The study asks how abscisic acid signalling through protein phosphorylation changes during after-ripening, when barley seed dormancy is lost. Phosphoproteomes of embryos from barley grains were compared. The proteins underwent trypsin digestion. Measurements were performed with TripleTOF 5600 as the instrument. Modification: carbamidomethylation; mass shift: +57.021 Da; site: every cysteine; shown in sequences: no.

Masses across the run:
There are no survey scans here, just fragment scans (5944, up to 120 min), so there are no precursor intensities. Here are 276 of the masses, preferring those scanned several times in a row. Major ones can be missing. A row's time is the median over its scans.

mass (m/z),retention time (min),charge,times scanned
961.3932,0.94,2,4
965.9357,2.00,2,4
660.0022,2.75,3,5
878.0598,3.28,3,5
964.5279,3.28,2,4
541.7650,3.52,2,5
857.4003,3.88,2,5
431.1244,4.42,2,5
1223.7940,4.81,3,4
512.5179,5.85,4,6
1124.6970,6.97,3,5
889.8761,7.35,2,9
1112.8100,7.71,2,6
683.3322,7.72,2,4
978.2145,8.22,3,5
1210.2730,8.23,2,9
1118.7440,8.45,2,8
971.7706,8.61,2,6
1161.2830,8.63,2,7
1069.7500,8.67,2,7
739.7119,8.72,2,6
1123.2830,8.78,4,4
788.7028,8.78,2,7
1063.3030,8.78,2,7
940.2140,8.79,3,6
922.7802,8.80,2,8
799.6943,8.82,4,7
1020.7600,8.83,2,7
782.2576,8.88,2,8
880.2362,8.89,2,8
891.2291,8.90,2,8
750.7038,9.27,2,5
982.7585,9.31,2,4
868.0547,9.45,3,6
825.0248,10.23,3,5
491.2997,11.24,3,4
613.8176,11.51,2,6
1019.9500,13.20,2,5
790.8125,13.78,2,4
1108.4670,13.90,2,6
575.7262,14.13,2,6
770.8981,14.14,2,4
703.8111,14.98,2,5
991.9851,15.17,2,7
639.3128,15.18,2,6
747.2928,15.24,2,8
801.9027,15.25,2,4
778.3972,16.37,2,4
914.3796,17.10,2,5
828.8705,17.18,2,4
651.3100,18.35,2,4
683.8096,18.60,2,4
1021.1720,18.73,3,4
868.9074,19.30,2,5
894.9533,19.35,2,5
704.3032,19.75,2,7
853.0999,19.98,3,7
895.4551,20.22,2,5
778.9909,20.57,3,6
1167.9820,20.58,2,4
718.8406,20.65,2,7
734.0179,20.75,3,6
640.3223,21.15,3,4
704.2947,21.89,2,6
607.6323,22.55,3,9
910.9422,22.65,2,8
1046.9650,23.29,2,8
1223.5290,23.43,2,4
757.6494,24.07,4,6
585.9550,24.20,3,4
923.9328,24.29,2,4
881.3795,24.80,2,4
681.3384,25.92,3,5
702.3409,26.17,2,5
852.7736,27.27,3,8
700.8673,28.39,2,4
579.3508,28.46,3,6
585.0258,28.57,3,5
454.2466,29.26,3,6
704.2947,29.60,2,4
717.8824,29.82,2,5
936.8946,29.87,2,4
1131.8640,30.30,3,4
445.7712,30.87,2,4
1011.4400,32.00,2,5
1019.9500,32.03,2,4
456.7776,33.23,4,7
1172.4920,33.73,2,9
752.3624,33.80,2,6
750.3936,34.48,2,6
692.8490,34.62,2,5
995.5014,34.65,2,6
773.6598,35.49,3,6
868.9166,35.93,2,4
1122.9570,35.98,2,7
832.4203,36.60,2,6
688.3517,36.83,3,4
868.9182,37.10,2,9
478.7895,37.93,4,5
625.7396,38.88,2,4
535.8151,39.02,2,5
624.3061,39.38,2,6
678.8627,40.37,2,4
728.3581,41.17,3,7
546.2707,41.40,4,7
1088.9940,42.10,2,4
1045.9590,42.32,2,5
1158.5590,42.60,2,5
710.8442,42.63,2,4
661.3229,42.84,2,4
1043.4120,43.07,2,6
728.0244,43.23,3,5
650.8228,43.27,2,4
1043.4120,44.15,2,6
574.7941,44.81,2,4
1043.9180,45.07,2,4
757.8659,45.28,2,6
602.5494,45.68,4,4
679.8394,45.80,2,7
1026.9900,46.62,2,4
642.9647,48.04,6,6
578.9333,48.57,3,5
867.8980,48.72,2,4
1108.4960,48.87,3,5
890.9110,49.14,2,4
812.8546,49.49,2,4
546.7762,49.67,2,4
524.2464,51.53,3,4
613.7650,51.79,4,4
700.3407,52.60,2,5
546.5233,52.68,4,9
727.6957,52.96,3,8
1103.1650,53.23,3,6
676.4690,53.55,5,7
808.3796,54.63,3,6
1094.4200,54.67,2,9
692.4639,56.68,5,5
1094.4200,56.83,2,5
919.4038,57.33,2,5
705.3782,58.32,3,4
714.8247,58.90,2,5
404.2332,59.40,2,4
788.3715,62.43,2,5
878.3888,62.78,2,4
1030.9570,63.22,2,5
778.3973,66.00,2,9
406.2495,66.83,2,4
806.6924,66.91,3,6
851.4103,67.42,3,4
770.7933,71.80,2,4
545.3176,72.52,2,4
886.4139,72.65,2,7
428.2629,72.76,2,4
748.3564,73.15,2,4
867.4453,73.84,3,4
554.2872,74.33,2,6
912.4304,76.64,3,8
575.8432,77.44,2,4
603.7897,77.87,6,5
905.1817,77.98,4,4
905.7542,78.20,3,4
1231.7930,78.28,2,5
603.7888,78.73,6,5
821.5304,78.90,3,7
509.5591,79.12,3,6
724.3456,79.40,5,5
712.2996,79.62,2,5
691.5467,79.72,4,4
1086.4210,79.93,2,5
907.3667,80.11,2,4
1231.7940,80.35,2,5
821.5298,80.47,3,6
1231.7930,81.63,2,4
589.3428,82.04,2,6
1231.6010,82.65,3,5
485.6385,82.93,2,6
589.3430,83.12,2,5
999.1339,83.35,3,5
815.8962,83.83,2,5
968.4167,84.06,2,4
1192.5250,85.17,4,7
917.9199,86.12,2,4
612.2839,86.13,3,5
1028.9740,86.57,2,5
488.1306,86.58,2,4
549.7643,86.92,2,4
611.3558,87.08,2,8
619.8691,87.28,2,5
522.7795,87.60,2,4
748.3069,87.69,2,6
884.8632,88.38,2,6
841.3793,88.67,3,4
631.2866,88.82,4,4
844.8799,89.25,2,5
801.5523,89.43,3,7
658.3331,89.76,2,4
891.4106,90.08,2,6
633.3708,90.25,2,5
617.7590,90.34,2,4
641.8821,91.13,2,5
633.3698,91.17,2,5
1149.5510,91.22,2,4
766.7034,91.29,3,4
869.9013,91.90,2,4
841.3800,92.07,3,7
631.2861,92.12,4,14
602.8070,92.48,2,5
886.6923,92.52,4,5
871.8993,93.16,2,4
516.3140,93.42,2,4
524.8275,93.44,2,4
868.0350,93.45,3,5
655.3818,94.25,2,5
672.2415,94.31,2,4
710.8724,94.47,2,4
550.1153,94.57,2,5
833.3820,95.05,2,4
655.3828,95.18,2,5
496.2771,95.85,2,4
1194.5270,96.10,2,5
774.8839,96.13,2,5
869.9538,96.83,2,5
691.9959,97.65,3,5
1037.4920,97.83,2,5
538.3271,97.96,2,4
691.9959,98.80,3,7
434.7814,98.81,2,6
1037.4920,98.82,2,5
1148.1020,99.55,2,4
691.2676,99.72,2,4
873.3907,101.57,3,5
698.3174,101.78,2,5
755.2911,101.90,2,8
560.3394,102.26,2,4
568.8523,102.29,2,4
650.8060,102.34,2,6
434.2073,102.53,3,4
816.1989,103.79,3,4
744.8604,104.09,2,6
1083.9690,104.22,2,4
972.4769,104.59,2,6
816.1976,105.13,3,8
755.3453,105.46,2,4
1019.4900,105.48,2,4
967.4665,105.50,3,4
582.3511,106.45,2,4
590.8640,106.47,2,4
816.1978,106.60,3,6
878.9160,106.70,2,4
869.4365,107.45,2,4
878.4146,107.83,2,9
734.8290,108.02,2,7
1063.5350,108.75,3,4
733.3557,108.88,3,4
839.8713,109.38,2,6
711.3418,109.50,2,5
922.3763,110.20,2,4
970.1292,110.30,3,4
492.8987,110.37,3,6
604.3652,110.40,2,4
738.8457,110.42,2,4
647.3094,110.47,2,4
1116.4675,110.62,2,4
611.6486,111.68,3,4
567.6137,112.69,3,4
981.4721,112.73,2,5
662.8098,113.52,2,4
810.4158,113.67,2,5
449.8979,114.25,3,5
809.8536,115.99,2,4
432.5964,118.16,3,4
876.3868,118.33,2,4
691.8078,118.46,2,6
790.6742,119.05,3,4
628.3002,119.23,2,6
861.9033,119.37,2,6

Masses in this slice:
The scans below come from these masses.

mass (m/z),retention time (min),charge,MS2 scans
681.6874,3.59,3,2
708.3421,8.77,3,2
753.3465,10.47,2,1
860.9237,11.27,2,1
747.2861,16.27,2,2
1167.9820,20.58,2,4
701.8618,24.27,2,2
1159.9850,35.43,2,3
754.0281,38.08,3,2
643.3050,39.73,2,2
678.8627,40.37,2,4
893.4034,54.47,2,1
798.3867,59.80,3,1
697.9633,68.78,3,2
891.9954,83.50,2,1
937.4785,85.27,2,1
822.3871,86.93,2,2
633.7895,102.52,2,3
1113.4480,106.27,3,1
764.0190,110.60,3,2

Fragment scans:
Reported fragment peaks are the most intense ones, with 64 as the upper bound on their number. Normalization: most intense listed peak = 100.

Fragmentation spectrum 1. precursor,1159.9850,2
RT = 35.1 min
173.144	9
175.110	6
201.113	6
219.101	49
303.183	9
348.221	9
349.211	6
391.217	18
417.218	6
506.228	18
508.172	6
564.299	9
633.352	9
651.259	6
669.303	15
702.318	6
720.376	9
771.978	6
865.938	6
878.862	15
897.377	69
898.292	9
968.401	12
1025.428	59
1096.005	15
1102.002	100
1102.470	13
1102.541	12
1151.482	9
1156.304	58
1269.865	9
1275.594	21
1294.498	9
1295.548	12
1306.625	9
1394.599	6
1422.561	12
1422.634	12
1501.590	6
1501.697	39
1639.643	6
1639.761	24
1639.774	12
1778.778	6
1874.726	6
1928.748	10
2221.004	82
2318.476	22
Annotated peaks: [(506.228, "y4"), (897.377, "y7"), (968.401, "y8"), (1025.428, "y9"), (1275.594, "y11"), (1501.697, "y13"), (1928.748, "b17"), (417.218, "b4-H2O"), (1151.482, "precursor-NH3++")]
Call: TVFSESS[Phospho]PELHGAPMYDSER
Chance of being right: 30%
Could also be: T[Phospho]VFSESSPELHGAPMYDSER [25%]; TVFS[Phospho]ESSPELHGAPMYDSER [25%]; TVFSES[Phospho]SPELHGAPMYDSER [10%]
Same sequence; the site is what is uncertain.

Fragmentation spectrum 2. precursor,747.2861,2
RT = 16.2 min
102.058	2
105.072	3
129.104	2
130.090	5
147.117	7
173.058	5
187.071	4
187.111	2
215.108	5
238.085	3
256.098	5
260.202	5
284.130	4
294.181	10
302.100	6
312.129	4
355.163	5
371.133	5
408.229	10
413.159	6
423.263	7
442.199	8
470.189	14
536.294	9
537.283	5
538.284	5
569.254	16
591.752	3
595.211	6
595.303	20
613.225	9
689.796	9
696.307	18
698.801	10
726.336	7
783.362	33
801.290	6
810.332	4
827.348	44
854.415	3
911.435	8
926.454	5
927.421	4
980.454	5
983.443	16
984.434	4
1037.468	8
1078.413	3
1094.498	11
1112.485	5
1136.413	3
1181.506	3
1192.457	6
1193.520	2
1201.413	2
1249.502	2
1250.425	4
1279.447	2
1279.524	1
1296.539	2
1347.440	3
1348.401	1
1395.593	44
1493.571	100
Annotated peaks: [(423.263, "y3"), (538.284, "y4"), (595.303, "y5"), (726.336, "y6"), (783.362, "y7"), (854.415, "y8"), (911.435, "y9"), (1078.413, "y10"), (1192.457, "y12"), (173.058, "b2"), (302.100, "b3"), (1347.440, "b14"), (980.454, "y10-H3PO4"), (1037.468, "y11-H3PO4"), (1094.498, "y12-H3PO4"), (613.225, "b8-H3PO4"), (801.290, "b10-H3PO4"), (1136.413, "b13-H3PO4"), (1249.502, "b14-H3PO4")]
Call: DGEGGS[Phospho]GAGMGDYLK
Chance of being right: 99%

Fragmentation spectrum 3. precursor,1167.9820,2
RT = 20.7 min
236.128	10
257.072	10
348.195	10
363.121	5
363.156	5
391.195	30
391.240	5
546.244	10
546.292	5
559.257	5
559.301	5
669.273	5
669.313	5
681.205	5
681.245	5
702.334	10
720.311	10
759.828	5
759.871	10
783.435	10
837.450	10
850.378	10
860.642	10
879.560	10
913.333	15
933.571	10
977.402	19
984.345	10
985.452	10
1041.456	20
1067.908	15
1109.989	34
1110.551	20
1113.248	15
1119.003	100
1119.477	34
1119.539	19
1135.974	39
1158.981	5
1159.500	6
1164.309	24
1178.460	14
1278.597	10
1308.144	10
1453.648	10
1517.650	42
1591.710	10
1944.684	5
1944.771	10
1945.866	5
Annotated peaks: [(391.195, "y3"), (669.273, "y5"), (1178.460, "y10"), (1517.650, "y13"), (1067.908, "y18++"), (348.195, "b3"), (1944.771, "b17"), (546.244, "b5-H2O"), (720.311, "b7-H3PO4"), (1119.003, "precursor-H3PO4++"), (1135.974, "precursor-CH4SO++"), (1158.981, "precursor-H2O++")]
Call: TVFSESS[Phospho]PELHGAPM[Oxidation]YDSER
Chance of being right: 70%
Could also be: TVFS[Phospho]ESSPELHGAPM[Oxidation]YDSER [10%]; TVFSES[Phospho]SPELHGAPM[Oxidation]YDSER [5%]; anything else [15%]
Same sequence; the site is what is uncertain.

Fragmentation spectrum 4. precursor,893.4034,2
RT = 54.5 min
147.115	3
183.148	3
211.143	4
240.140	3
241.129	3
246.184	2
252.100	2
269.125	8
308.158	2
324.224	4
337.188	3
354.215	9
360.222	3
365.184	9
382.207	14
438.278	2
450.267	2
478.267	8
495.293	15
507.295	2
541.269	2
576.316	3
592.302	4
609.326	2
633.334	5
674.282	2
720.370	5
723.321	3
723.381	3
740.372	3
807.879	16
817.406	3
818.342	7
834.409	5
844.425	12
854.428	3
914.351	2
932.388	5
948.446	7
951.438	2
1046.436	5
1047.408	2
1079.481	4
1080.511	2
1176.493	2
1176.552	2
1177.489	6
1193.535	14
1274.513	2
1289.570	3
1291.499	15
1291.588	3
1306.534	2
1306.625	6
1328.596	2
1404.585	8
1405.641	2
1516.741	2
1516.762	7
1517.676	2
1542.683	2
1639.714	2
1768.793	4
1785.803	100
Annotated peaks: [(147.115, "y1"), (246.184, "y2"), (360.222, "y3"), (507.295, "y4"), (674.282, "y5"), (818.342, "y7"), (932.388, "y8"), (1046.436, "y9"), (1177.489, "y10"), (1291.499, "y11"), (1404.585, "y12"), (1517.676, "y13"), (807.879, "y14++"), (269.125, "b3"), (382.207, "b4"), (495.293, "b5"), (609.326, "b6"), (740.372, "b7"), (854.428, "b8"), (1639.714, "b15"), (576.316, "y5-H3PO4"), (633.334, "y6-H3PO4"), (720.370, "y7-H3PO4"), (834.409, "y8-H3PO4"), (948.446, "y9-H3PO4"), (1079.481, "y10-H3PO4"), (1193.535, "y11-H3PO4"), (1306.625, "y12-H3PO4"), (1516.762, "y14-H3PO4"), (252.100, "b3-NH3"), (365.184, "b4-NH3"), (478.267, "b5-NH3"), (592.302, "b6-NH3"), (951.438, "b9-NH3"), (1328.596, "b13-H3PO4"), (241.129, "a3"), (354.215, "a4"), (844.425, "precursor-H3PO4++"), (1785.803, "precursor"), (183.148, "internal PL-CO"), (211.143, "internal PL")]
Call: GNPLINMNNSGS[Phospho]FNVK
Chance of being right: 98%

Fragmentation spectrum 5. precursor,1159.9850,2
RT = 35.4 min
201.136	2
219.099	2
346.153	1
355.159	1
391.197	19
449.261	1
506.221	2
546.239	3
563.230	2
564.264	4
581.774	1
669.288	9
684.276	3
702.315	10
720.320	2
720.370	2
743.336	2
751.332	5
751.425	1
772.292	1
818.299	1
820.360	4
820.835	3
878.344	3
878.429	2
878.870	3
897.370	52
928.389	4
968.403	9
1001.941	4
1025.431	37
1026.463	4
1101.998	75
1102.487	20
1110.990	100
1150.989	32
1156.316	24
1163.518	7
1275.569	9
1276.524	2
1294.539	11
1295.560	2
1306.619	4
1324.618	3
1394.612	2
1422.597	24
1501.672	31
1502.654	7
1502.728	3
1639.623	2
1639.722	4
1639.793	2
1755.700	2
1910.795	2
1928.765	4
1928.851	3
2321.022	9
Annotated peaks: [(391.197, "y3"), (506.221, "y4"), (669.288, "y5"), (897.370, "y7"), (968.403, "y8"), (1025.431, "y9"), (1275.569, "y11"), (1501.672, "y13"), (751.332, "y13++"), (1755.700, "y15"), (878.344, "y15++"), (564.264, "b5"), (818.299, "b7"), (1294.539, "b11"), (1422.597, "b13"), (1928.765, "b17"), (720.320, "b7-H3PO4"), (1276.524, "b11-H2O"), (1324.618, "b13-H3PO4"), (1910.795, "b17-H2O"), (1110.990, "precursor-H3PO4++"), (1150.989, "precursor-H2O++")]
Call: TVFSESS[Phospho]PELHGAPMYDSER
Chance of being right: 75%
Could also be: TVFSES[Phospho]SPELHGAPMYDSER [10%]
Same sequence; the site is what is uncertain.

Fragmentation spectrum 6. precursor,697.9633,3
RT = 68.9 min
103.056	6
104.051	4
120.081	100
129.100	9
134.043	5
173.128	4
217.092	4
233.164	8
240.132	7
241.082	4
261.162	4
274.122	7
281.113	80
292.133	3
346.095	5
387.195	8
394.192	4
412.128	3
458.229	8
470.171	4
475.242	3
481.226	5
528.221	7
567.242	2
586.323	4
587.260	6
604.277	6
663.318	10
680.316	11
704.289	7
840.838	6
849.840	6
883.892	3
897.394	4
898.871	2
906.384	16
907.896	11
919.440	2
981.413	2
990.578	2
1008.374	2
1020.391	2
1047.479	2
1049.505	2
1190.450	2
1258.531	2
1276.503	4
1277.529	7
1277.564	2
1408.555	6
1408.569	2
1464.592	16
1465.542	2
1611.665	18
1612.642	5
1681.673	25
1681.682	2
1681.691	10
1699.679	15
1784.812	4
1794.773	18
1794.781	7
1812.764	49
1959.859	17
Annotated peaks: [(134.043, "y1"), (281.113, "y2"), (394.192, "y3"), (481.226, "y4"), (387.195, "b3"), (458.229, "b4"), (586.323, "b5"), (1276.503, "b11"), (704.289, "b12++"), (1464.592, "b13"), (1611.665, "b14"), (849.840, "b15++"), (906.384, "b16++"), (240.132, "b2-H2O"), (1258.531, "b11-H2O"), (1681.673, "b15-NH3"), (840.838, "b15-H2O++"), (1794.773, "b16-NH3"), (897.394, "b16-H2O++"), (104.051, "immonium M"), (120.081, "immonium F")]
Call: KEEAKEESDDDMGFSLFD
Chance of being right: 99%

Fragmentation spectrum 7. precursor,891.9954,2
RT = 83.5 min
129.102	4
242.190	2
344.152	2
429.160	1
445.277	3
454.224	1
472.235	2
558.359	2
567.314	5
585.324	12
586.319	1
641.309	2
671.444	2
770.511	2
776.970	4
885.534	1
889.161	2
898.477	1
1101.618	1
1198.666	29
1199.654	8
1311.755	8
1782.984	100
Annotated peaks: [(445.277, "y4"), (558.359, "y5"), (671.444, "y6"), (770.511, "y7"), (885.534, "y8"), (1101.618, "y10"), (1198.666, "y11"), (1311.755, "y12"), (776.970, "y14++"), (472.235, "b4"), (585.324, "b5"), (129.102, "y1-H2O"), (454.224, "b4-H2O"), (567.314, "b5-H2O"), (1782.984, "precursor"), (429.160, "internal PTDD"), (641.309, "internal PTDDVL")]
Call: DDLKLPTDDVLLGQIK
Chance of being right: 99%

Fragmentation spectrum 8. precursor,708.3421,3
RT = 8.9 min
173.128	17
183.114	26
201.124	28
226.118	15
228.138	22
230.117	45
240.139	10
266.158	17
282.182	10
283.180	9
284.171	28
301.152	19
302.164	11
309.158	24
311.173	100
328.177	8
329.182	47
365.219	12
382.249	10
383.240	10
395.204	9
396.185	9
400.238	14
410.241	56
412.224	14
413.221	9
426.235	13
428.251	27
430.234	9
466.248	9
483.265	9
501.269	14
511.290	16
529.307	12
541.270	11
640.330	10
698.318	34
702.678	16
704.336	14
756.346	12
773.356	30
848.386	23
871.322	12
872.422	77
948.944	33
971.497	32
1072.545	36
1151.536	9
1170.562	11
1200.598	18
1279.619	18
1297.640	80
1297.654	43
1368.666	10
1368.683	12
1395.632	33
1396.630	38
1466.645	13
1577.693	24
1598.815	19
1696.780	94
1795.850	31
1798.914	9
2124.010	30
Annotated peaks: [(284.171, "y2"), (413.221, "y3"), (541.270, "y4"), (704.336, "y5"), (871.322, "y6"), (1395.632, "y12"), (698.318, "y12++"), (1466.645, "y13"), (848.386, "y15++"), (228.138, "b3"), (329.182, "b4"), (428.251, "b5"), (529.307, "b6"), (395.204, "y3-H2O"), (396.185, "y3-NH3"), (773.356, "y6-H3PO4"), (872.422, "y7-H3PO4"), (971.497, "y8-H3PO4"), (1072.545, "y9-H3PO4"), (1200.598, "y11-H3PO4"), (1297.654, "y12-H3PO4"), (1368.683, "y13-H3PO4"), (1577.693, "y14-NH3"), (311.173, "b4-H2O"), (410.241, "b5-H2O"), (511.290, "b6-H2O"), (640.330, "b7-NH3"), (702.678, "precursor-NH3+++"), (173.128, "internal VT-CO"), (183.114, "internal VT-H2O"), (201.124, "internal VT"), (226.118, "internal APG"), (301.152, "internal TQA"), (426.235, "internal PGATV"), (1396.630, "y12 M+1")]
Call: GAVTVTQAPGATVVS[Phospho]YQEHK
Chance of being right: 99%

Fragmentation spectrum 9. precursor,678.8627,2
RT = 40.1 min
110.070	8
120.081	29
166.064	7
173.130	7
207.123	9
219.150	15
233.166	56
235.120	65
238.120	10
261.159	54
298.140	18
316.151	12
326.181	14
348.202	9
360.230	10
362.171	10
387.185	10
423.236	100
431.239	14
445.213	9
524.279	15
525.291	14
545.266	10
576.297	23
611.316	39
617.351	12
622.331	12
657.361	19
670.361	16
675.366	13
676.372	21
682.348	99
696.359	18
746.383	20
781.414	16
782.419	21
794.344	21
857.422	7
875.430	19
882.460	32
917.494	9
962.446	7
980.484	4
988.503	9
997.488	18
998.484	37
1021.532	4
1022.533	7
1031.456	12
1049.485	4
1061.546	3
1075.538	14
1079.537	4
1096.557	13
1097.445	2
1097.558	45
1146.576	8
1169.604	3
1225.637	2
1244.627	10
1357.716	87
Annotated peaks: [(326.181, "y3"), (423.236, "y4"), (524.279, "y5"), (611.316, "y6"), (682.348, "y7"), (781.414, "y8"), (882.460, "y9"), (997.488, "y10"), (1096.557, "y11"), (261.159, "b2"), (360.230, "b3"), (576.297, "b5"), (675.366, "b6"), (657.361, "b6-H2O"), (233.166, "a2"), (207.123, "internal PH-CO"), (235.120, "internal PH"), (298.140, "internal VDT-H2O"), (316.151, "internal VDT"), (348.202, "internal PHI"), (362.171, "internal FVD"), (387.185, "internal DTVA"), (110.070, "immonium H"), (120.081, "immonium F")]
Call: IFVDTVASTPHIG
Chance of being right: 99%

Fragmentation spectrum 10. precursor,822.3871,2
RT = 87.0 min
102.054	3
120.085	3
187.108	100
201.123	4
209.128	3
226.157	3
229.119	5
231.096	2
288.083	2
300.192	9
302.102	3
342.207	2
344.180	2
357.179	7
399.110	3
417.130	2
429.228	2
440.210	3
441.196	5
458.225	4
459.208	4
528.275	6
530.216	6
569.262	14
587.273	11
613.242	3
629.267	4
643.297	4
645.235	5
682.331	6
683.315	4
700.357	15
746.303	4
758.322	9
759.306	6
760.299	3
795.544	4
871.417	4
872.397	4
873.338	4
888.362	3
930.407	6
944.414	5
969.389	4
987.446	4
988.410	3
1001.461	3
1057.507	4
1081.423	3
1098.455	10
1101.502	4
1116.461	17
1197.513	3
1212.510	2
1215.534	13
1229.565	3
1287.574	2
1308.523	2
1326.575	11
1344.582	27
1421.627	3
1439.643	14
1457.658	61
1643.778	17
Annotated peaks: [(1057.507, "y8"), (1229.565, "y10"), (1344.582, "y11"), (1457.658, "y12"), (187.108, "b2"), (300.192, "b3"), (587.273, "b6"), (1326.575, "y11-H2O"), (1439.643, "y12-H2O"), (569.262, "b6-H2O"), (1643.778, "precursor"), (201.123, "internal SL"), (229.119, "internal LD"), (288.083, "internal DGD"), (102.054, "immonium E")]
Call: VSLDGDFLQET[Phospho]LAR
Chance of being right: 85%
Could also be: anything else [15%]

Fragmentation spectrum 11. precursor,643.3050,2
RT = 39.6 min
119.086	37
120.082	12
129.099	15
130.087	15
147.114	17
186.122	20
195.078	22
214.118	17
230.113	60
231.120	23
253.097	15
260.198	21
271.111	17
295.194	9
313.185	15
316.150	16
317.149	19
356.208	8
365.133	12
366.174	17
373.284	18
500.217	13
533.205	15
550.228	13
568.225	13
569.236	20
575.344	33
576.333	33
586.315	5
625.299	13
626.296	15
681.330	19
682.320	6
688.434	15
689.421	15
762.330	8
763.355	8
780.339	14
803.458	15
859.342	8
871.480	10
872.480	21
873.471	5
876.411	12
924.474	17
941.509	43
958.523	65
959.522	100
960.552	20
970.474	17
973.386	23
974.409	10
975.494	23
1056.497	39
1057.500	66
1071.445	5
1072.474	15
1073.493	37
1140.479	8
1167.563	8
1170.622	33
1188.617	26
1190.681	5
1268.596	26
Annotated peaks: [(147.114, "y1"), (260.198, "y2"), (373.284, "y3"), (575.344, "y5"), (688.434, "y6"), (1056.497, "y9"), (230.113, "b2"), (317.149, "b3"), (130.087, "y1-NH3"), (871.480, "y8-H3PO4"), (958.523, "y9-H3PO4"), (500.217, "b5-H3PO4"), (316.150, "internal LSD")]
Call: TQSS[Phospho]NLSDILK
Chance of being right: 95%

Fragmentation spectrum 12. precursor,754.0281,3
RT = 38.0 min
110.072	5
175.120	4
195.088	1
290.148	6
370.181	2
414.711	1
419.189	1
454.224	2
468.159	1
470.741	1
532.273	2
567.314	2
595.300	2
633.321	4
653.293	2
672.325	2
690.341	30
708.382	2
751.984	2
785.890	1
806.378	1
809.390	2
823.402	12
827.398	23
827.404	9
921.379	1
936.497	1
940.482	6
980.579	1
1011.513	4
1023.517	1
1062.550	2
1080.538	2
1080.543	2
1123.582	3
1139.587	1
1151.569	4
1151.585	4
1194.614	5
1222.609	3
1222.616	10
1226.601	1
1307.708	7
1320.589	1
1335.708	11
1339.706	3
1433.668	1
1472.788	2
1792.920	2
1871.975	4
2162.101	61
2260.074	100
Annotated peaks: [(175.120, "y1"), (290.148, "y2"), (419.189, "y3"), (532.273, "y4"), (633.321, "y5"), (690.341, "y6"), (827.398, "y7"), (940.482, "y8"), (470.741, "y8++"), (1011.513, "y9"), (1139.587, "y11"), (1226.601, "y12"), (1339.706, "y13"), (1792.920, "y17"), (468.159, "b4"), (921.379, "b8"), (1320.589, "b13"), (1433.668, "b14"), (672.325, "y6-H2O"), (809.390, "y7-H2O"), (370.181, "b4-H3PO4"), (595.300, "b6-H3PO4"), (708.382, "b7-H3PO4"), (823.402, "b8-H3PO4"), (936.497, "b9-H3PO4"), (1023.517, "b10-H3PO4"), (1080.543, "b11-H3PO4"), (1151.585, "b12-H3PO4"), (1222.616, "b13-H3PO4"), (1335.708, "b14-H3PO4"), (2260.074, "precursor"), (195.088, "internal HG"), (567.314, "internal PQLDL"), (110.072, "immonium H")]
Call: S[Phospho]GSRPQLDLSGAAIHGTLEDR
Chance of being right: 65%
Could also be: SGS[Phospho]RPQLDLSGAAIHGTLEDR [30%]
Same sequence; the site is what is uncertain.

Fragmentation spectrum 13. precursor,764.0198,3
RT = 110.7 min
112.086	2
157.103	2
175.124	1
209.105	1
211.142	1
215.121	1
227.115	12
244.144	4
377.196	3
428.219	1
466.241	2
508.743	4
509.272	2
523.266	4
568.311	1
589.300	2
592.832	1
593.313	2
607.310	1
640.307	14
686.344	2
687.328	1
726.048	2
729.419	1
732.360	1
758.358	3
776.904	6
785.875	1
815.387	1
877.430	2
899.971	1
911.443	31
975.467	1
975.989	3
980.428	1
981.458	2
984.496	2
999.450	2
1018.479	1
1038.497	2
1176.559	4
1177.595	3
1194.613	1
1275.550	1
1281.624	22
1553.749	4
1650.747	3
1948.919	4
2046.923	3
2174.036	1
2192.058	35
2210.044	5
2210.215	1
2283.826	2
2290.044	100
Annotated peaks: [(466.241, "y4"), (523.266, "y5"), (911.443, "y8"), (1650.747, "y14"), (2046.923, "y18"), (244.144, "b2"), (428.219, "b4"), (640.307, "b6"), (508.743, "b9++"), (377.196, "y3-H2O"), (1176.559, "y11-H3PO4"), (1948.919, "y18-H3PO4"), (227.115, "b2-NH3"), (999.450, "b9-NH3"), (1194.613, "b11-H2O"), (1281.624, "b12-H3PO4"), (758.358, "precursor-NH3+++"), (2290.044, "precursor"), (112.086, "immonium R-NH3")]
Call: SRPSPDYGRPVS[Phospho]PQYGAYGR
Chance of being right: 90%

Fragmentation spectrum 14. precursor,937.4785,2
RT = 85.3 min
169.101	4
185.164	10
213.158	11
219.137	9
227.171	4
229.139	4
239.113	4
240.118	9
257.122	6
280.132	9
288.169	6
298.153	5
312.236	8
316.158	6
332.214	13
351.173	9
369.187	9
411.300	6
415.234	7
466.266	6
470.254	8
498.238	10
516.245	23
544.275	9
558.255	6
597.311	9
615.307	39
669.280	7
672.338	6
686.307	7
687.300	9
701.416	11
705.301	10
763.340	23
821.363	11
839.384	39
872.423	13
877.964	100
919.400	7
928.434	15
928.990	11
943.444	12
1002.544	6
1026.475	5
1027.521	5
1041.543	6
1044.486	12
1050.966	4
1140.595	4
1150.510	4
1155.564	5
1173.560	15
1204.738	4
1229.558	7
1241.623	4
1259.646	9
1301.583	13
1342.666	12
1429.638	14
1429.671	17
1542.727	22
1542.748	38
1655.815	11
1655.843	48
Annotated peaks: [(219.137, "y2"), (332.214, "y3"), (701.416, "y6"), (1002.544, "y9"), (1259.646, "y11"), (516.245, "b5"), (615.307, "b6"), (872.423, "b8"), (943.444, "b9"), (1044.486, "b10"), (1173.560, "b11"), (1301.583, "b12"), (1429.671, "b13"), (1542.748, "b14"), (1655.815, "b15"), (1241.623, "y11-H2O"), (1655.843, "y15-H2O"), (280.132, "b3-H2O"), (351.173, "b4-H2O"), (498.238, "b5-H2O"), (597.311, "b6-H2O"), (1026.475, "b10-H2O"), (185.164, "internal LV-CO"), (213.158, "internal LV"), (257.122, "internal QQ"), (415.234, "internal PAFV"), (544.275, "internal PAFVE"), (672.338, "internal PAFVEQ")]
Call: EAPAFVEQATEQQILVT
Chance of being right: 99%

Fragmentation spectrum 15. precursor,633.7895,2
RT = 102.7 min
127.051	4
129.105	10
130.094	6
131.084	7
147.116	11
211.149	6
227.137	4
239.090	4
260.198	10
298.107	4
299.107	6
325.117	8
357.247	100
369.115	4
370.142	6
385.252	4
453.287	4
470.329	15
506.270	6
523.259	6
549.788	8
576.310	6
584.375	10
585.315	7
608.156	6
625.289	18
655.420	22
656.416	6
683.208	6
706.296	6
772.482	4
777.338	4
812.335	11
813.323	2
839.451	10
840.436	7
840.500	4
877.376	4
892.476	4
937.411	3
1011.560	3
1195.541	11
Annotated peaks: [(260.198, "y2"), (357.247, "y3"), (470.329, "y4"), (584.375, "y5"), (655.420, "y6"), (1195.541, "y11"), (683.208, "b7"), (839.451, "y8-H3PO4"), (131.084, "a2"), (625.289, "precursor-NH3++")]
Call: ASGNS[Phospho]DANLPLK
Chance of being right: 85%
Could also be: AS[Phospho]GNSDANLPLK [15%]
Same sequence; the site is what is uncertain.

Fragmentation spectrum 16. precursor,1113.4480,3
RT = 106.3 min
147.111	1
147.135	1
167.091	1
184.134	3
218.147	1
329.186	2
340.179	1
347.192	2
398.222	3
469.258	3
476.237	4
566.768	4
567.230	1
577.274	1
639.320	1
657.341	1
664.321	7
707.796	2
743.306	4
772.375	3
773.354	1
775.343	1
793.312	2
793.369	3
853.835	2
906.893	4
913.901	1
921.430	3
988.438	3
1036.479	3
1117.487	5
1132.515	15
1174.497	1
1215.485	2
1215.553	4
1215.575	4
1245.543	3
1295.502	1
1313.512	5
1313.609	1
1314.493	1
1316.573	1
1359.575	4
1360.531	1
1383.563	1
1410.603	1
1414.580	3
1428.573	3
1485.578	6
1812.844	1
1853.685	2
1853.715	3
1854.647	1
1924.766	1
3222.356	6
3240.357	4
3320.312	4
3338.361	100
Annotated peaks: [(147.111, "y1"), (218.147, "y2"), (347.192, "y3"), (476.237, "y4"), (577.274, "y5"), (664.321, "y6"), (793.369, "y7"), (921.430, "y8"), (1132.515, "y10"), (566.768, "y10++"), (1313.512, "y11"), (1414.580, "y12"), (707.796, "y12++"), (743.306, "y13++"), (906.893, "y16++"), (398.222, "b3"), (469.258, "b4"), (657.341, "b6"), (772.375, "b7"), (988.438, "b9"), (1117.487, "b10"), (1174.497, "b11"), (1245.543, "b12"), (1359.575, "b13"), (1853.715, "b17"), (1924.766, "b18"), (329.186, "y3-H2O"), (775.343, "y7-H2O"), (1215.553, "y11-H3PO4"), (1295.502, "y11-H2O"), (1316.573, "y12-H3PO4"), (639.320, "b6-H2O"), (853.835, "b16-H2O++"), (913.901, "b18-H3PO4++")]
Call: FLHASTDSEEGANS[Phospho]PTEATT[Phospho]PNQESTEEAK
Chance of being right: 95%

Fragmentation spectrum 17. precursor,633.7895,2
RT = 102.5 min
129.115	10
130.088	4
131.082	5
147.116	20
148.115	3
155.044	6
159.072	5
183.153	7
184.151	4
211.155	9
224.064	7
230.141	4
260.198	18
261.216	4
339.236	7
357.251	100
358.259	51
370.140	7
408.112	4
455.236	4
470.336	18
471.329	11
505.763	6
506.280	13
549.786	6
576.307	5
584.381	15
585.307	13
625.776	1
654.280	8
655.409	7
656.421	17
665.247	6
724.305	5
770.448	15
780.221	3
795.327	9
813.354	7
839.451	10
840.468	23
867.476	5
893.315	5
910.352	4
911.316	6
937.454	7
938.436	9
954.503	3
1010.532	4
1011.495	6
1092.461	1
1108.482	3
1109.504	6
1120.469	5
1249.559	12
Same precursor as scan 15 and at about the same time. The peaks in common include scan 15's y2, y3, y4, y5 and y6.
Annotated peaks: [(147.116, "y1"), (260.198, "y2"), (357.251, "y3"), (470.336, "y4"), (584.381, "y5"), (655.409, "y6"), (770.448, "y7"), (937.454, "y8"), (910.352, "b9"), (1120.469, "b11"), (130.088, "y1-NH3"), (839.451, "y8-H3PO4"), (1010.532, "y10-H3PO4"), (505.763, "y10-H3PO4++"), (780.221, "b8-NH3"), (893.315, "b9-NH3"), (131.082, "a2")]
Call: ASGNS[Phospho]DANLPLK
Chance of being right: 90%
Could also be: AS[Phospho]GNSDANLPLK [10%]
Same sequence; the site is what is uncertain.

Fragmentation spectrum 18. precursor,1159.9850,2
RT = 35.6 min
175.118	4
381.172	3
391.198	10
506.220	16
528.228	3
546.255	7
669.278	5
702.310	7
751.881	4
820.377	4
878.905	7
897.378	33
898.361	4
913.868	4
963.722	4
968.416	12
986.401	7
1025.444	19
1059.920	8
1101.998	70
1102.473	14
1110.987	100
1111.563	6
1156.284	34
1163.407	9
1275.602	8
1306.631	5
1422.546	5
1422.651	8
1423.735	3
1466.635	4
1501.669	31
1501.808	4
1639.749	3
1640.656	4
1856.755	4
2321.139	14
Annotated peaks: [(175.118, "y1"), (391.198, "y3"), (506.220, "y4"), (669.278, "y5"), (897.378, "y7"), (968.416, "y8"), (1025.444, "y9"), (1275.602, "y11"), (1501.669, "y13"), (986.401, "y17++"), (1059.920, "y18++"), (546.255, "b5-H2O"), (898.361, "b16-H2O++"), (1110.987, "precursor-H3PO4++")]
Call: TVFSESS[Phospho]PELHGAPMYDSER
Chance of being right: 55%
Could also be: TVFS[Phospho]ESSPELHGAPMYDSER [25%]; TVFSES[Phospho]SPELHGAPMYDSER [15%]
Same sequence; the site is what is uncertain.

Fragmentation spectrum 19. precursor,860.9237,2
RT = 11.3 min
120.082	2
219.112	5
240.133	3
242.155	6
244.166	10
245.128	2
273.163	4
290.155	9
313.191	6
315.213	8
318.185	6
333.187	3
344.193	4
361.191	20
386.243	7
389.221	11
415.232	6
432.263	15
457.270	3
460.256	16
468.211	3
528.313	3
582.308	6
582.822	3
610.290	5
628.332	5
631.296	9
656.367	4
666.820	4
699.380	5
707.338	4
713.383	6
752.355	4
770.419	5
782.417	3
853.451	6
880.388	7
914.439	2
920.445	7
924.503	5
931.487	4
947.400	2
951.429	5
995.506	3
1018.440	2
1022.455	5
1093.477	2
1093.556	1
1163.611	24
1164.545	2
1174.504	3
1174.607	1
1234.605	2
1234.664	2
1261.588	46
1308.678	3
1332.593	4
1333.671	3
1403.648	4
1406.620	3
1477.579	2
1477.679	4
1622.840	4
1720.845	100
Annotated peaks: [(244.166, "y2"), (386.243, "y4"), (457.270, "y5"), (528.313, "y6"), (656.367, "y8"), (713.383, "y9"), (880.388, "y10"), (951.429, "y11"), (1022.455, "y12"), (1164.545, "y14"), (1261.588, "y15"), (631.296, "y15++"), (666.820, "y16++"), (1403.648, "y17"), (219.112, "b2"), (318.185, "b3"), (389.221, "b4"), (460.256, "b5"), (699.380, "b8"), (770.419, "b9"), (1406.620, "b17"), (1477.679, "b18"), (782.417, "y10-H3PO4"), (853.451, "y11-H3PO4"), (924.503, "y12-H3PO4"), (1163.611, "y15-H3PO4"), (582.308, "y15-H3PO4++"), (1234.664, "y16-H3PO4"), (1308.678, "b17-H3PO4"), (1720.845, "precursor"), (240.133, "internal AAP"), (120.082, "immonium F")]
Call: FAVAAPAAAAS[Phospho]GGAAAAAPK
Chance of being right: 99%

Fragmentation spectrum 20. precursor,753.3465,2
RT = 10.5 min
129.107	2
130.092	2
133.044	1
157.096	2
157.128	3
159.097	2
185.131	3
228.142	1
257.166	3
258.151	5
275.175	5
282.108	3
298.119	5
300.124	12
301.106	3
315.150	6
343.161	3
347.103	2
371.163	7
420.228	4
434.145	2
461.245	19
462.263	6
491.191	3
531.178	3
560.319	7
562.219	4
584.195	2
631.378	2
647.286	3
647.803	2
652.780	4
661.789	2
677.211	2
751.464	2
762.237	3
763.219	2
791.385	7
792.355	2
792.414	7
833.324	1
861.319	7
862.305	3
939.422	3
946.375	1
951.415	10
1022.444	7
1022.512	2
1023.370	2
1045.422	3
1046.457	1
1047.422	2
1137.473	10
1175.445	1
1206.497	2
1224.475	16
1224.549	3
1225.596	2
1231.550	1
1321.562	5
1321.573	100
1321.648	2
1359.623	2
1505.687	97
Annotated peaks: [(275.175, "y2"), (461.245, "y3"), (560.319, "y4"), (791.385, "y6"), (951.415, "y7"), (1022.444, "y8"), (1137.473, "y9"), (1321.562, "y11"), (185.131, "b2"), (946.375, "b9"), (1206.497, "y10-H2O"), (652.780, "y11-NH3++"), (1505.687, "precursor"), (133.044, "immonium C(cam)")]
Call: LAPSDACCAVWQK
Chance of being right: 99%

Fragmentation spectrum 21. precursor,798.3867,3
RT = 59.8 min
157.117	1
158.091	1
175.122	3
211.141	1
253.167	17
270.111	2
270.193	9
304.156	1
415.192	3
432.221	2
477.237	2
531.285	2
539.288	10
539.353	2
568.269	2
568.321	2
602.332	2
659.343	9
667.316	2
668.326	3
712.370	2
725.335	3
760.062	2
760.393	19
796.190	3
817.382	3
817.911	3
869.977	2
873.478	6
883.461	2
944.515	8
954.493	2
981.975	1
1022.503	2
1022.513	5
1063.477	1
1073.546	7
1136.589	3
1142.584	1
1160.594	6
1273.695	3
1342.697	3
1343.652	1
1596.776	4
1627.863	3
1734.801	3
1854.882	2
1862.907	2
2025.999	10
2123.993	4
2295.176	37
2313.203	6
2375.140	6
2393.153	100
Annotated peaks: [(175.122, "y1"), (304.156, "y2"), (432.221, "y3"), (531.285, "y4"), (602.332, "y5"), (659.343, "y6"), (760.393, "y7"), (873.478, "y8"), (944.515, "y9"), (1073.546, "y10"), (1160.594, "y11"), (1273.695, "y12"), (1596.776, "y14"), (1854.882, "y16"), (2123.993, "y19"), (270.193, "b2"), (539.288, "b5"), (668.326, "b6"), (477.237, "b8++"), (725.335, "b12++"), (817.382, "b14++"), (1734.801, "b15"), (158.091, "y1-NH3"), (415.192, "y3-NH3"), (1142.584, "y11-H2O"), (1342.697, "y13-H3PO4"), (1627.863, "y15-H3PO4"), (2025.999, "y19-H3PO4"), (253.167, "b2-NH3"), (1022.503, "b9-H3PO4"), (2393.153, "precursor")]
Call: LRPGDEERS[Phospho]LSEAITGAVQER
Chance of being right: 90%
Could also be: LRPGDEERSLS[Phospho]EAITGAVQER [5%]
Same sequence; the site is what is uncertain.

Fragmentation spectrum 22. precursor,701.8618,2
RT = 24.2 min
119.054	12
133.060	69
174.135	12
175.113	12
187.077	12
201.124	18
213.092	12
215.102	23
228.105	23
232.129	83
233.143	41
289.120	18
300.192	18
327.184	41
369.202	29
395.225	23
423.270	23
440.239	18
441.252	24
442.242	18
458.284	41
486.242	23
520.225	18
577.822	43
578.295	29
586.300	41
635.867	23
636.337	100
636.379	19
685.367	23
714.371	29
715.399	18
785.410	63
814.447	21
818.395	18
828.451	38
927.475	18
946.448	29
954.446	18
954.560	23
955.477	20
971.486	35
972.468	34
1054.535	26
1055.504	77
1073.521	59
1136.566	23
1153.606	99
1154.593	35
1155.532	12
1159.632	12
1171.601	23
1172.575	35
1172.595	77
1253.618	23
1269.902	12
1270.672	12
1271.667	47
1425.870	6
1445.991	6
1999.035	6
Annotated peaks: [(133.060, "y1"), (232.129, "y2"), (714.371, "b7"), (785.410, "b8"), (971.486, "b10"), (1171.601, "b12"), (1270.672, "b13"), (215.102, "y2-NH3"), (954.446, "b10-NH3"), (1054.535, "b11-H2O"), (1055.504, "b11-NH3"), (1153.606, "b12-H2O"), (1253.618, "b13-NH3"), (300.192, "internal SVL")]
Call: TGSVLQQAGETVVN
Chance of being right: 80%
Could also be: anything else [20%]

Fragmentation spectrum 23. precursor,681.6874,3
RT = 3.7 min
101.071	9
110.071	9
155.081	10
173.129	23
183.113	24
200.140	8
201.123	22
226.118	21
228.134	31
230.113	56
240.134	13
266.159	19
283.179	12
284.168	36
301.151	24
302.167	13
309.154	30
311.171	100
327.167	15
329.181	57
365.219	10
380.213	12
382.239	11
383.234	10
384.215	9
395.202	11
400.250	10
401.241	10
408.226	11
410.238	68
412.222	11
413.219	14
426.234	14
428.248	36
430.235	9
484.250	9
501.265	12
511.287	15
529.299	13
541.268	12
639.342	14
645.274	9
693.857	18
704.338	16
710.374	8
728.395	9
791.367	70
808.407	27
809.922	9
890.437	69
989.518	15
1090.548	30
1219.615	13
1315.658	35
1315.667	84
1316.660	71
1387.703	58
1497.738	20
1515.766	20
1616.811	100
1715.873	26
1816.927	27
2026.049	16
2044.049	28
Against scan 8, this peptide measures about 79.96 Da lighter. Shared peaks include scan 8's b3, b4, b5, b6, y2, y3, y4 and y5. Shifted by that mass, divided by the ion's charge: scan 8's y6 to 791.367, y12 to 1315.667, y15++ to 808.407.
Annotated peaks: [(284.168, "y2"), (413.219, "y3"), (541.268, "y4"), (704.338, "y5"), (791.367, "y6"), (890.437, "y7"), (989.518, "y8"), (1090.548, "y9"), (1315.667, "y12"), (693.857, "y13++"), (808.407, "y15++"), (228.134, "b3"), (329.181, "b4"), (428.248, "b5"), (529.299, "b6"), (728.395, "b8"), (266.159, "y2-H2O"), (395.202, "y3-H2O"), (1497.738, "y14-NH3"), (311.171, "b4-H2O"), (410.238, "b5-H2O"), (511.287, "b6-H2O"), (639.342, "b7-H2O"), (710.374, "b8-H2O"), (101.071, "a2"), (200.140, "a3"), (155.081, "internal PG"), (173.129, "internal VT-CO"), (183.113, "internal VT-H2O"), (201.123, "internal VT"), (226.118, "internal APG"), (230.113, "internal TQ"), (301.151, "internal TQA"), (327.167, "internal PGAT"), (401.241, "internal VTVT"), (426.234, "internal PGATV"), (110.071, "immonium H"), (1316.660, "y12 M+1")]
Call: GAVTVTQAPGATVVSYQEHK
Chance of being right: 99%

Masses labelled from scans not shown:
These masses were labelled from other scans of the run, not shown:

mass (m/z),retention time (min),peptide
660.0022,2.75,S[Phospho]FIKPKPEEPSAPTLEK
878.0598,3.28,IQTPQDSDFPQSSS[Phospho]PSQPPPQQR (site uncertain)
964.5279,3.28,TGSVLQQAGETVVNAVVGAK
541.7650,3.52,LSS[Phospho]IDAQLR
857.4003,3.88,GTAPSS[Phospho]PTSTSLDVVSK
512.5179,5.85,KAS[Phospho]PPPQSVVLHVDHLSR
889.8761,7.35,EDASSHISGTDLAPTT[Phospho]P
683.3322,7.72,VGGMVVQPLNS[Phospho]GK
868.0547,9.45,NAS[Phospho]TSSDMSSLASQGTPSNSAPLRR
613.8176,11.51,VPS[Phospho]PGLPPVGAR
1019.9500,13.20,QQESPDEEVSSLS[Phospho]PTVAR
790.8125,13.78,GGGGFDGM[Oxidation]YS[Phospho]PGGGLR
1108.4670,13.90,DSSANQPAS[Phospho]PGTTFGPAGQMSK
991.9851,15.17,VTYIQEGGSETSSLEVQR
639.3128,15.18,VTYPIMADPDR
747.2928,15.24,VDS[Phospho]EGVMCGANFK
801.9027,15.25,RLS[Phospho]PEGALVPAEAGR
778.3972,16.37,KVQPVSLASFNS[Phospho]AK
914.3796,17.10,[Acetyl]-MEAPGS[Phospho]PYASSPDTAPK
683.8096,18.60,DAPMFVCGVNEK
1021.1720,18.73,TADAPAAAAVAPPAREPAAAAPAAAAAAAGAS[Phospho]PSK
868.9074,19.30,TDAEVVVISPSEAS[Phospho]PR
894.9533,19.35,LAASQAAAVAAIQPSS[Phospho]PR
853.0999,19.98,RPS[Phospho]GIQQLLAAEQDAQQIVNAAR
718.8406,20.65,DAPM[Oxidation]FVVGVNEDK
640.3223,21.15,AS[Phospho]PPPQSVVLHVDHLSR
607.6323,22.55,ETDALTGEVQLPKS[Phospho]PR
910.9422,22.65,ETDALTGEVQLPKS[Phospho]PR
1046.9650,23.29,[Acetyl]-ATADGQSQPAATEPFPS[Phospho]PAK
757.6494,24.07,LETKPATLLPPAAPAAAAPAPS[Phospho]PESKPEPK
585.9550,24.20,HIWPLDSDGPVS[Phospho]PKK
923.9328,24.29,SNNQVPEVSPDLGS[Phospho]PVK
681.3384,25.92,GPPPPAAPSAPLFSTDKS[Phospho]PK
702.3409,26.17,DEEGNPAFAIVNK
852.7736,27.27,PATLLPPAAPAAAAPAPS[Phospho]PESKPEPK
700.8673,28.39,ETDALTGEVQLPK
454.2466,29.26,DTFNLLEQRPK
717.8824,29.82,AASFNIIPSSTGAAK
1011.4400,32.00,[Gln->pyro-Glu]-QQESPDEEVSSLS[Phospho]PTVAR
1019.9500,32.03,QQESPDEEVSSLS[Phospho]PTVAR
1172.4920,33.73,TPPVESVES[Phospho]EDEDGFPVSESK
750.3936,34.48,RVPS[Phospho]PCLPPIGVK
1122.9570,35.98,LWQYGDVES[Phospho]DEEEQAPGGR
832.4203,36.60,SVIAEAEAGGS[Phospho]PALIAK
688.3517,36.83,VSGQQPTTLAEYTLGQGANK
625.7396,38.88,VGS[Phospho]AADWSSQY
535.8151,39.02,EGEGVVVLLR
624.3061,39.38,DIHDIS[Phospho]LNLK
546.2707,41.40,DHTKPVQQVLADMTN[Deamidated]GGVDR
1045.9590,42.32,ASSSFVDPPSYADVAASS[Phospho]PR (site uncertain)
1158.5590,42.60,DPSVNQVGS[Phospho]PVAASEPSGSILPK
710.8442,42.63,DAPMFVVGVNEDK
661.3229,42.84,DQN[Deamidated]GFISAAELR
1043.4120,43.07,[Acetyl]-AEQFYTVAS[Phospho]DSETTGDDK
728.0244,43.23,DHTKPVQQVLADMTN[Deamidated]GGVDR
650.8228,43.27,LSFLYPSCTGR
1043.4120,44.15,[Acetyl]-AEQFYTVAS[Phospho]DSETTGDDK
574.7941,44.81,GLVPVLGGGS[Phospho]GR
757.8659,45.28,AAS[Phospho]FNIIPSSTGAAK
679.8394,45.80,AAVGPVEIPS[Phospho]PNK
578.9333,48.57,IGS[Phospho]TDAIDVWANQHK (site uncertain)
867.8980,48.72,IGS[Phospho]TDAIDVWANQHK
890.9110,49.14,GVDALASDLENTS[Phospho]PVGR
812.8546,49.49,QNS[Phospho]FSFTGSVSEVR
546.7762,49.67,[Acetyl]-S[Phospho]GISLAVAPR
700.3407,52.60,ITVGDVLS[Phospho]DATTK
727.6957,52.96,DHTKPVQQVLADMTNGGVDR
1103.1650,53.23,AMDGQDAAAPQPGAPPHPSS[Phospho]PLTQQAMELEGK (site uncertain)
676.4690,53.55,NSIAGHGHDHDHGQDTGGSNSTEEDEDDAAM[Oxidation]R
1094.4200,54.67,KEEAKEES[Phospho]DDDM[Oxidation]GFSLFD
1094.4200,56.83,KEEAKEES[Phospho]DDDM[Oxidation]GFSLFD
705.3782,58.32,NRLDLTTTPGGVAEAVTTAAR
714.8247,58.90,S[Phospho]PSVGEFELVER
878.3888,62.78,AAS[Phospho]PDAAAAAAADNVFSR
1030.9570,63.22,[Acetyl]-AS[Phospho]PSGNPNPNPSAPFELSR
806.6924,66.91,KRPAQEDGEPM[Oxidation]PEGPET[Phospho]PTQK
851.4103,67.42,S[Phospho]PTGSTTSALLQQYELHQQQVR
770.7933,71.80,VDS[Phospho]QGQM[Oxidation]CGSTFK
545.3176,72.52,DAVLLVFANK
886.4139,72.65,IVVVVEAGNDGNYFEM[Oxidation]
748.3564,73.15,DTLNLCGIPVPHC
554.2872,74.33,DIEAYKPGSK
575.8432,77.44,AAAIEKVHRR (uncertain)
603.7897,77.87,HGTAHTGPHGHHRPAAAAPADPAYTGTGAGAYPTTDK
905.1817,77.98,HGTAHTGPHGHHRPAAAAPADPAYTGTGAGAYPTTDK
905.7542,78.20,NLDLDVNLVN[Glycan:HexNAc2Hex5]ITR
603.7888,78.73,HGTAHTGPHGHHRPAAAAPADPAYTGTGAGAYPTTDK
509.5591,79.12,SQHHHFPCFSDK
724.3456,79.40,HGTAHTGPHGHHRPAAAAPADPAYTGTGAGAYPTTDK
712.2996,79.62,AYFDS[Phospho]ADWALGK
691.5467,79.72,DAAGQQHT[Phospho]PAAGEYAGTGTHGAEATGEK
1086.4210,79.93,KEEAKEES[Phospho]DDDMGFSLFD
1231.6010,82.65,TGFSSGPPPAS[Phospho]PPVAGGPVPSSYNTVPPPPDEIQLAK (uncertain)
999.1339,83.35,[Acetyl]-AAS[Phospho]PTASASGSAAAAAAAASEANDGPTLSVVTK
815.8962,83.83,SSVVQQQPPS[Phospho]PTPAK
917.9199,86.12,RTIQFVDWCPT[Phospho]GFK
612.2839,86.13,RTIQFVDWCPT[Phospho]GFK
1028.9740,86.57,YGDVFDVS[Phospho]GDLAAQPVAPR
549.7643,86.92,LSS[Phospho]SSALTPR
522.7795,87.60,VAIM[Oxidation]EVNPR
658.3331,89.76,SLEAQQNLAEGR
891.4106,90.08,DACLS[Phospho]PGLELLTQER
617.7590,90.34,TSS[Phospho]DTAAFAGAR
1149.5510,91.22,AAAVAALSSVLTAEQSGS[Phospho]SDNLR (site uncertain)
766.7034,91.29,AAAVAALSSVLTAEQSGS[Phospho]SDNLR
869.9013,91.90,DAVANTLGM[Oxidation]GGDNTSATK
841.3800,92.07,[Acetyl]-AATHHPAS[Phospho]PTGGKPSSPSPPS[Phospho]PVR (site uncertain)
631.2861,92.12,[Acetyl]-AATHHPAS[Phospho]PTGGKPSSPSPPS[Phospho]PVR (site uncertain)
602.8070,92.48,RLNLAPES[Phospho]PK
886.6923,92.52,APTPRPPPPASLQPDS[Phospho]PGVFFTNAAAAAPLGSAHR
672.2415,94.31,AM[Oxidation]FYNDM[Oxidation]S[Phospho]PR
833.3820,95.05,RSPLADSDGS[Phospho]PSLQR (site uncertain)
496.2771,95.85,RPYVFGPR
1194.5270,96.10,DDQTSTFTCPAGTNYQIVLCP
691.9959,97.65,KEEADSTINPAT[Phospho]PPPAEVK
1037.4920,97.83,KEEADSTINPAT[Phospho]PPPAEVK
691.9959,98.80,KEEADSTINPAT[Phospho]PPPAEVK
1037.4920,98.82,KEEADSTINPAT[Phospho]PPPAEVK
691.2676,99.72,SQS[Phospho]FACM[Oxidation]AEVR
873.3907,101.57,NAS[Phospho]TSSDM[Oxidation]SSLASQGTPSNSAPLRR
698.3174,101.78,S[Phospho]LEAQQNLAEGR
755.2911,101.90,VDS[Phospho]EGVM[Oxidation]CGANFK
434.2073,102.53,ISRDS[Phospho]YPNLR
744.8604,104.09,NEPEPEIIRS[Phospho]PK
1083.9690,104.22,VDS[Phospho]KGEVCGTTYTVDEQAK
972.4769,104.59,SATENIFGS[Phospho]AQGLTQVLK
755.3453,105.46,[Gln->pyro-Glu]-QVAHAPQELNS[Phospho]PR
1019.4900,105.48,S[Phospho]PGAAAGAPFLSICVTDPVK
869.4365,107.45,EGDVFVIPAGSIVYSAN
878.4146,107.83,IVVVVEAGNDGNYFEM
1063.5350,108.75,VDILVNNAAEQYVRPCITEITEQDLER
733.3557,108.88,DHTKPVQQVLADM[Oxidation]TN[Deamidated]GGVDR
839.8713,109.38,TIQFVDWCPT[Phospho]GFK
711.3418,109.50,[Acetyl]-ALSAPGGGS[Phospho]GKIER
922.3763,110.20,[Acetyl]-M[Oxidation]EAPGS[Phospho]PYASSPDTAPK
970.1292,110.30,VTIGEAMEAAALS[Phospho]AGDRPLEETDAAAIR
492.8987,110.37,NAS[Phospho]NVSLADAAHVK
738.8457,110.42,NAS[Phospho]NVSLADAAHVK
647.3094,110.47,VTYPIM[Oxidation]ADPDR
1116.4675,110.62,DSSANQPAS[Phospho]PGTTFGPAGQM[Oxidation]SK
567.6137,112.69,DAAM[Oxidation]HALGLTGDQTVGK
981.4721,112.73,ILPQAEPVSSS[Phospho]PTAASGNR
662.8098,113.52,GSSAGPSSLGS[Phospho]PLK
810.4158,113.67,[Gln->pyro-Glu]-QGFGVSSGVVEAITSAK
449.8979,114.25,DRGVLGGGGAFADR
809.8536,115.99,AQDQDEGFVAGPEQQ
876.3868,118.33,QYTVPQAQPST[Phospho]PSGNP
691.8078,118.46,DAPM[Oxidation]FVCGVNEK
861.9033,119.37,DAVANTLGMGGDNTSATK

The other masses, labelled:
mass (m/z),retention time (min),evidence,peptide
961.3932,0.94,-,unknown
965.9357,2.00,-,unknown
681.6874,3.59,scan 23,GAVTVTQAPGATVVSYQEHK
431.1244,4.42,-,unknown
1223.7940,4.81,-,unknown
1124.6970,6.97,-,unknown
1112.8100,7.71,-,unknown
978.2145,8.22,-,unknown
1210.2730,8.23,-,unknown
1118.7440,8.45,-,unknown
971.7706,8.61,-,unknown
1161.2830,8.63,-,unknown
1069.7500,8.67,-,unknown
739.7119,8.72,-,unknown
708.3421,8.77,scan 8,GAVTVTQAPGATVVS[Phospho]YQEHK
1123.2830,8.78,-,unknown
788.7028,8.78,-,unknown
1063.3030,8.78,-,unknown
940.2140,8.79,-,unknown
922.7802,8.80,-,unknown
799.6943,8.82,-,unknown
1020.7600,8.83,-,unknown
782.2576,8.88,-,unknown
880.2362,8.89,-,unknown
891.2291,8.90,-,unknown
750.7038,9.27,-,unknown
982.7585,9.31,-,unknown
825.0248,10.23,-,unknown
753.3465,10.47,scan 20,LAPSDACCAVWQK
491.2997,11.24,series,"probably an ethoxylated polymer, in a series with steps of C2H4O"
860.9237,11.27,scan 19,FAVAAPAAAAS[Phospho]GGAAAAAPK
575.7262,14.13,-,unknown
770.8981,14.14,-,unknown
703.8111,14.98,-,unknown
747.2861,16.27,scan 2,DGEGGS[Phospho]GAGMGDYLK
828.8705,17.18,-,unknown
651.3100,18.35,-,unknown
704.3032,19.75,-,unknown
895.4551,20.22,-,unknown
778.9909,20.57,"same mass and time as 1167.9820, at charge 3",TVFSESS[Phospho]PELHGAPM[Oxidation]YDSER (site uncertain)
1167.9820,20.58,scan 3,TVFSESS[Phospho]PELHGAPM[Oxidation]YDSER (site uncertain)
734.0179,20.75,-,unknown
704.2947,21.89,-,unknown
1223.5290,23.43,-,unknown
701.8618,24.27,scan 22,TGSVLQQAGETVVN (uncertain)
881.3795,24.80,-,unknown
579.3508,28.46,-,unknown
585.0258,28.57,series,"probably an ethoxylated polymer, in a series with steps of C2H4O"
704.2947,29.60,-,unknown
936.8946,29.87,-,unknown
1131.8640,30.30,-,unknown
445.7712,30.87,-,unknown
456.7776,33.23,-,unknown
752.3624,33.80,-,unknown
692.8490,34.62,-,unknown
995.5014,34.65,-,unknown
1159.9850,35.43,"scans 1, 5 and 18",TVFSESS[Phospho]PELHGAPMYDSER (site uncertain)
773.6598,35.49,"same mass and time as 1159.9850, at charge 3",TVFSESS[Phospho]PELHGAPMYDSER (site uncertain)
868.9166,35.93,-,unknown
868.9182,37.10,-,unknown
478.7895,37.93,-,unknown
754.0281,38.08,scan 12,S[Phospho]GSRPQLDLSGAAIHGTLEDR (site uncertain)
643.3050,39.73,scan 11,TQSS[Phospho]NLSDILK
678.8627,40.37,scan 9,IFVDTVASTPHIG
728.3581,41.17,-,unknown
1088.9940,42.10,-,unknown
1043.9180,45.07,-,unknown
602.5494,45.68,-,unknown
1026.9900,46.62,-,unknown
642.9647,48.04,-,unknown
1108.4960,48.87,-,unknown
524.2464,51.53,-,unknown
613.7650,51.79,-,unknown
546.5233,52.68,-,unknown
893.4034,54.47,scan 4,GNPLINMNNSGS[Phospho]FNVK
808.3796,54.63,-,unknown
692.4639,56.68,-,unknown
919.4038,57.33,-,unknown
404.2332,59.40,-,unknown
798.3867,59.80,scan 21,LRPGDEERS[Phospho]LSEAITGAVQER (site uncertain)
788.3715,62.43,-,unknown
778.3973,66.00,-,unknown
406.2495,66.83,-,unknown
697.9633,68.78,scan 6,KEEAKEESDDDMGFSLFD
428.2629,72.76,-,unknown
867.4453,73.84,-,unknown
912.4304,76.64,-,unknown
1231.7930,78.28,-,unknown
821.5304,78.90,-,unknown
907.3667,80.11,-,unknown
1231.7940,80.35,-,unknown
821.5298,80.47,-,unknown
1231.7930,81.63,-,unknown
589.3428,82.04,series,"probably an ethoxylated polymer, in a series with steps of C2H4O"
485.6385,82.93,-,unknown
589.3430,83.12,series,"probably an ethoxylated polymer, in a series with steps of C2H4O"
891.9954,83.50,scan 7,DDLKLPTDDVLLGQIK
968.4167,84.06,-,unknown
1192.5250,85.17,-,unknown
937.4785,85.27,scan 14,EAPAFVEQATEQQILVT
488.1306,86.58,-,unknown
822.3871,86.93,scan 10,VSLDGDFLQET[Phospho]LAR
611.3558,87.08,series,"probably an ethoxylated polymer, in a series with steps of C2H4O"
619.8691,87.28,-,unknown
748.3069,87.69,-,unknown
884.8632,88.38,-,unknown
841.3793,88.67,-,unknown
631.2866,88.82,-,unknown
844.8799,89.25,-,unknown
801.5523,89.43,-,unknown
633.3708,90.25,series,"probably an ethoxylated polymer, in a series with steps of C2H4O"
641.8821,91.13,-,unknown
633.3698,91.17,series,"probably an ethoxylated polymer, in a series with steps of C2H4O"
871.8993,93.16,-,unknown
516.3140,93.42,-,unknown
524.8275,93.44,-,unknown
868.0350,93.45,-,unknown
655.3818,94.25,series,"probably an ethoxylated polymer, in a series with steps of C2H4O"
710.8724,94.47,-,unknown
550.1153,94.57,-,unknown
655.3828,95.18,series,"probably an ethoxylated polymer, in a series with steps of C2H4O"
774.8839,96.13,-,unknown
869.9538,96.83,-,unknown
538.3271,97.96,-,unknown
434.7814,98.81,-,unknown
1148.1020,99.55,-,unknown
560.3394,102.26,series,"probably an ethoxylated polymer, in a series with steps of C2H4O"
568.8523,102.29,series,"probably an ethoxylated polymer, in a series with steps of C2H4O"
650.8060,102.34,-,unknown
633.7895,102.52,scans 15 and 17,ASGNS[Phospho]DANLPLK (site uncertain)
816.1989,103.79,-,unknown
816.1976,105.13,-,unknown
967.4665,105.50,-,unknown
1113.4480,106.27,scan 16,FLHASTDSEEGANS[Phospho]PTEATT[Phospho]PNQESTEEAK
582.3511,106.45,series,"probably an ethoxylated polymer, in a series with steps of C2H4O"
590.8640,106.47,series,"probably an ethoxylated polymer, in a series with steps of C2H4O"
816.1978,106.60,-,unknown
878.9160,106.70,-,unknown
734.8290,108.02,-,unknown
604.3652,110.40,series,"probably an ethoxylated polymer, in a series with steps of C2H4O"
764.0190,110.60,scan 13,SRPSPDYGRPVS[Phospho]PQYGAYGR
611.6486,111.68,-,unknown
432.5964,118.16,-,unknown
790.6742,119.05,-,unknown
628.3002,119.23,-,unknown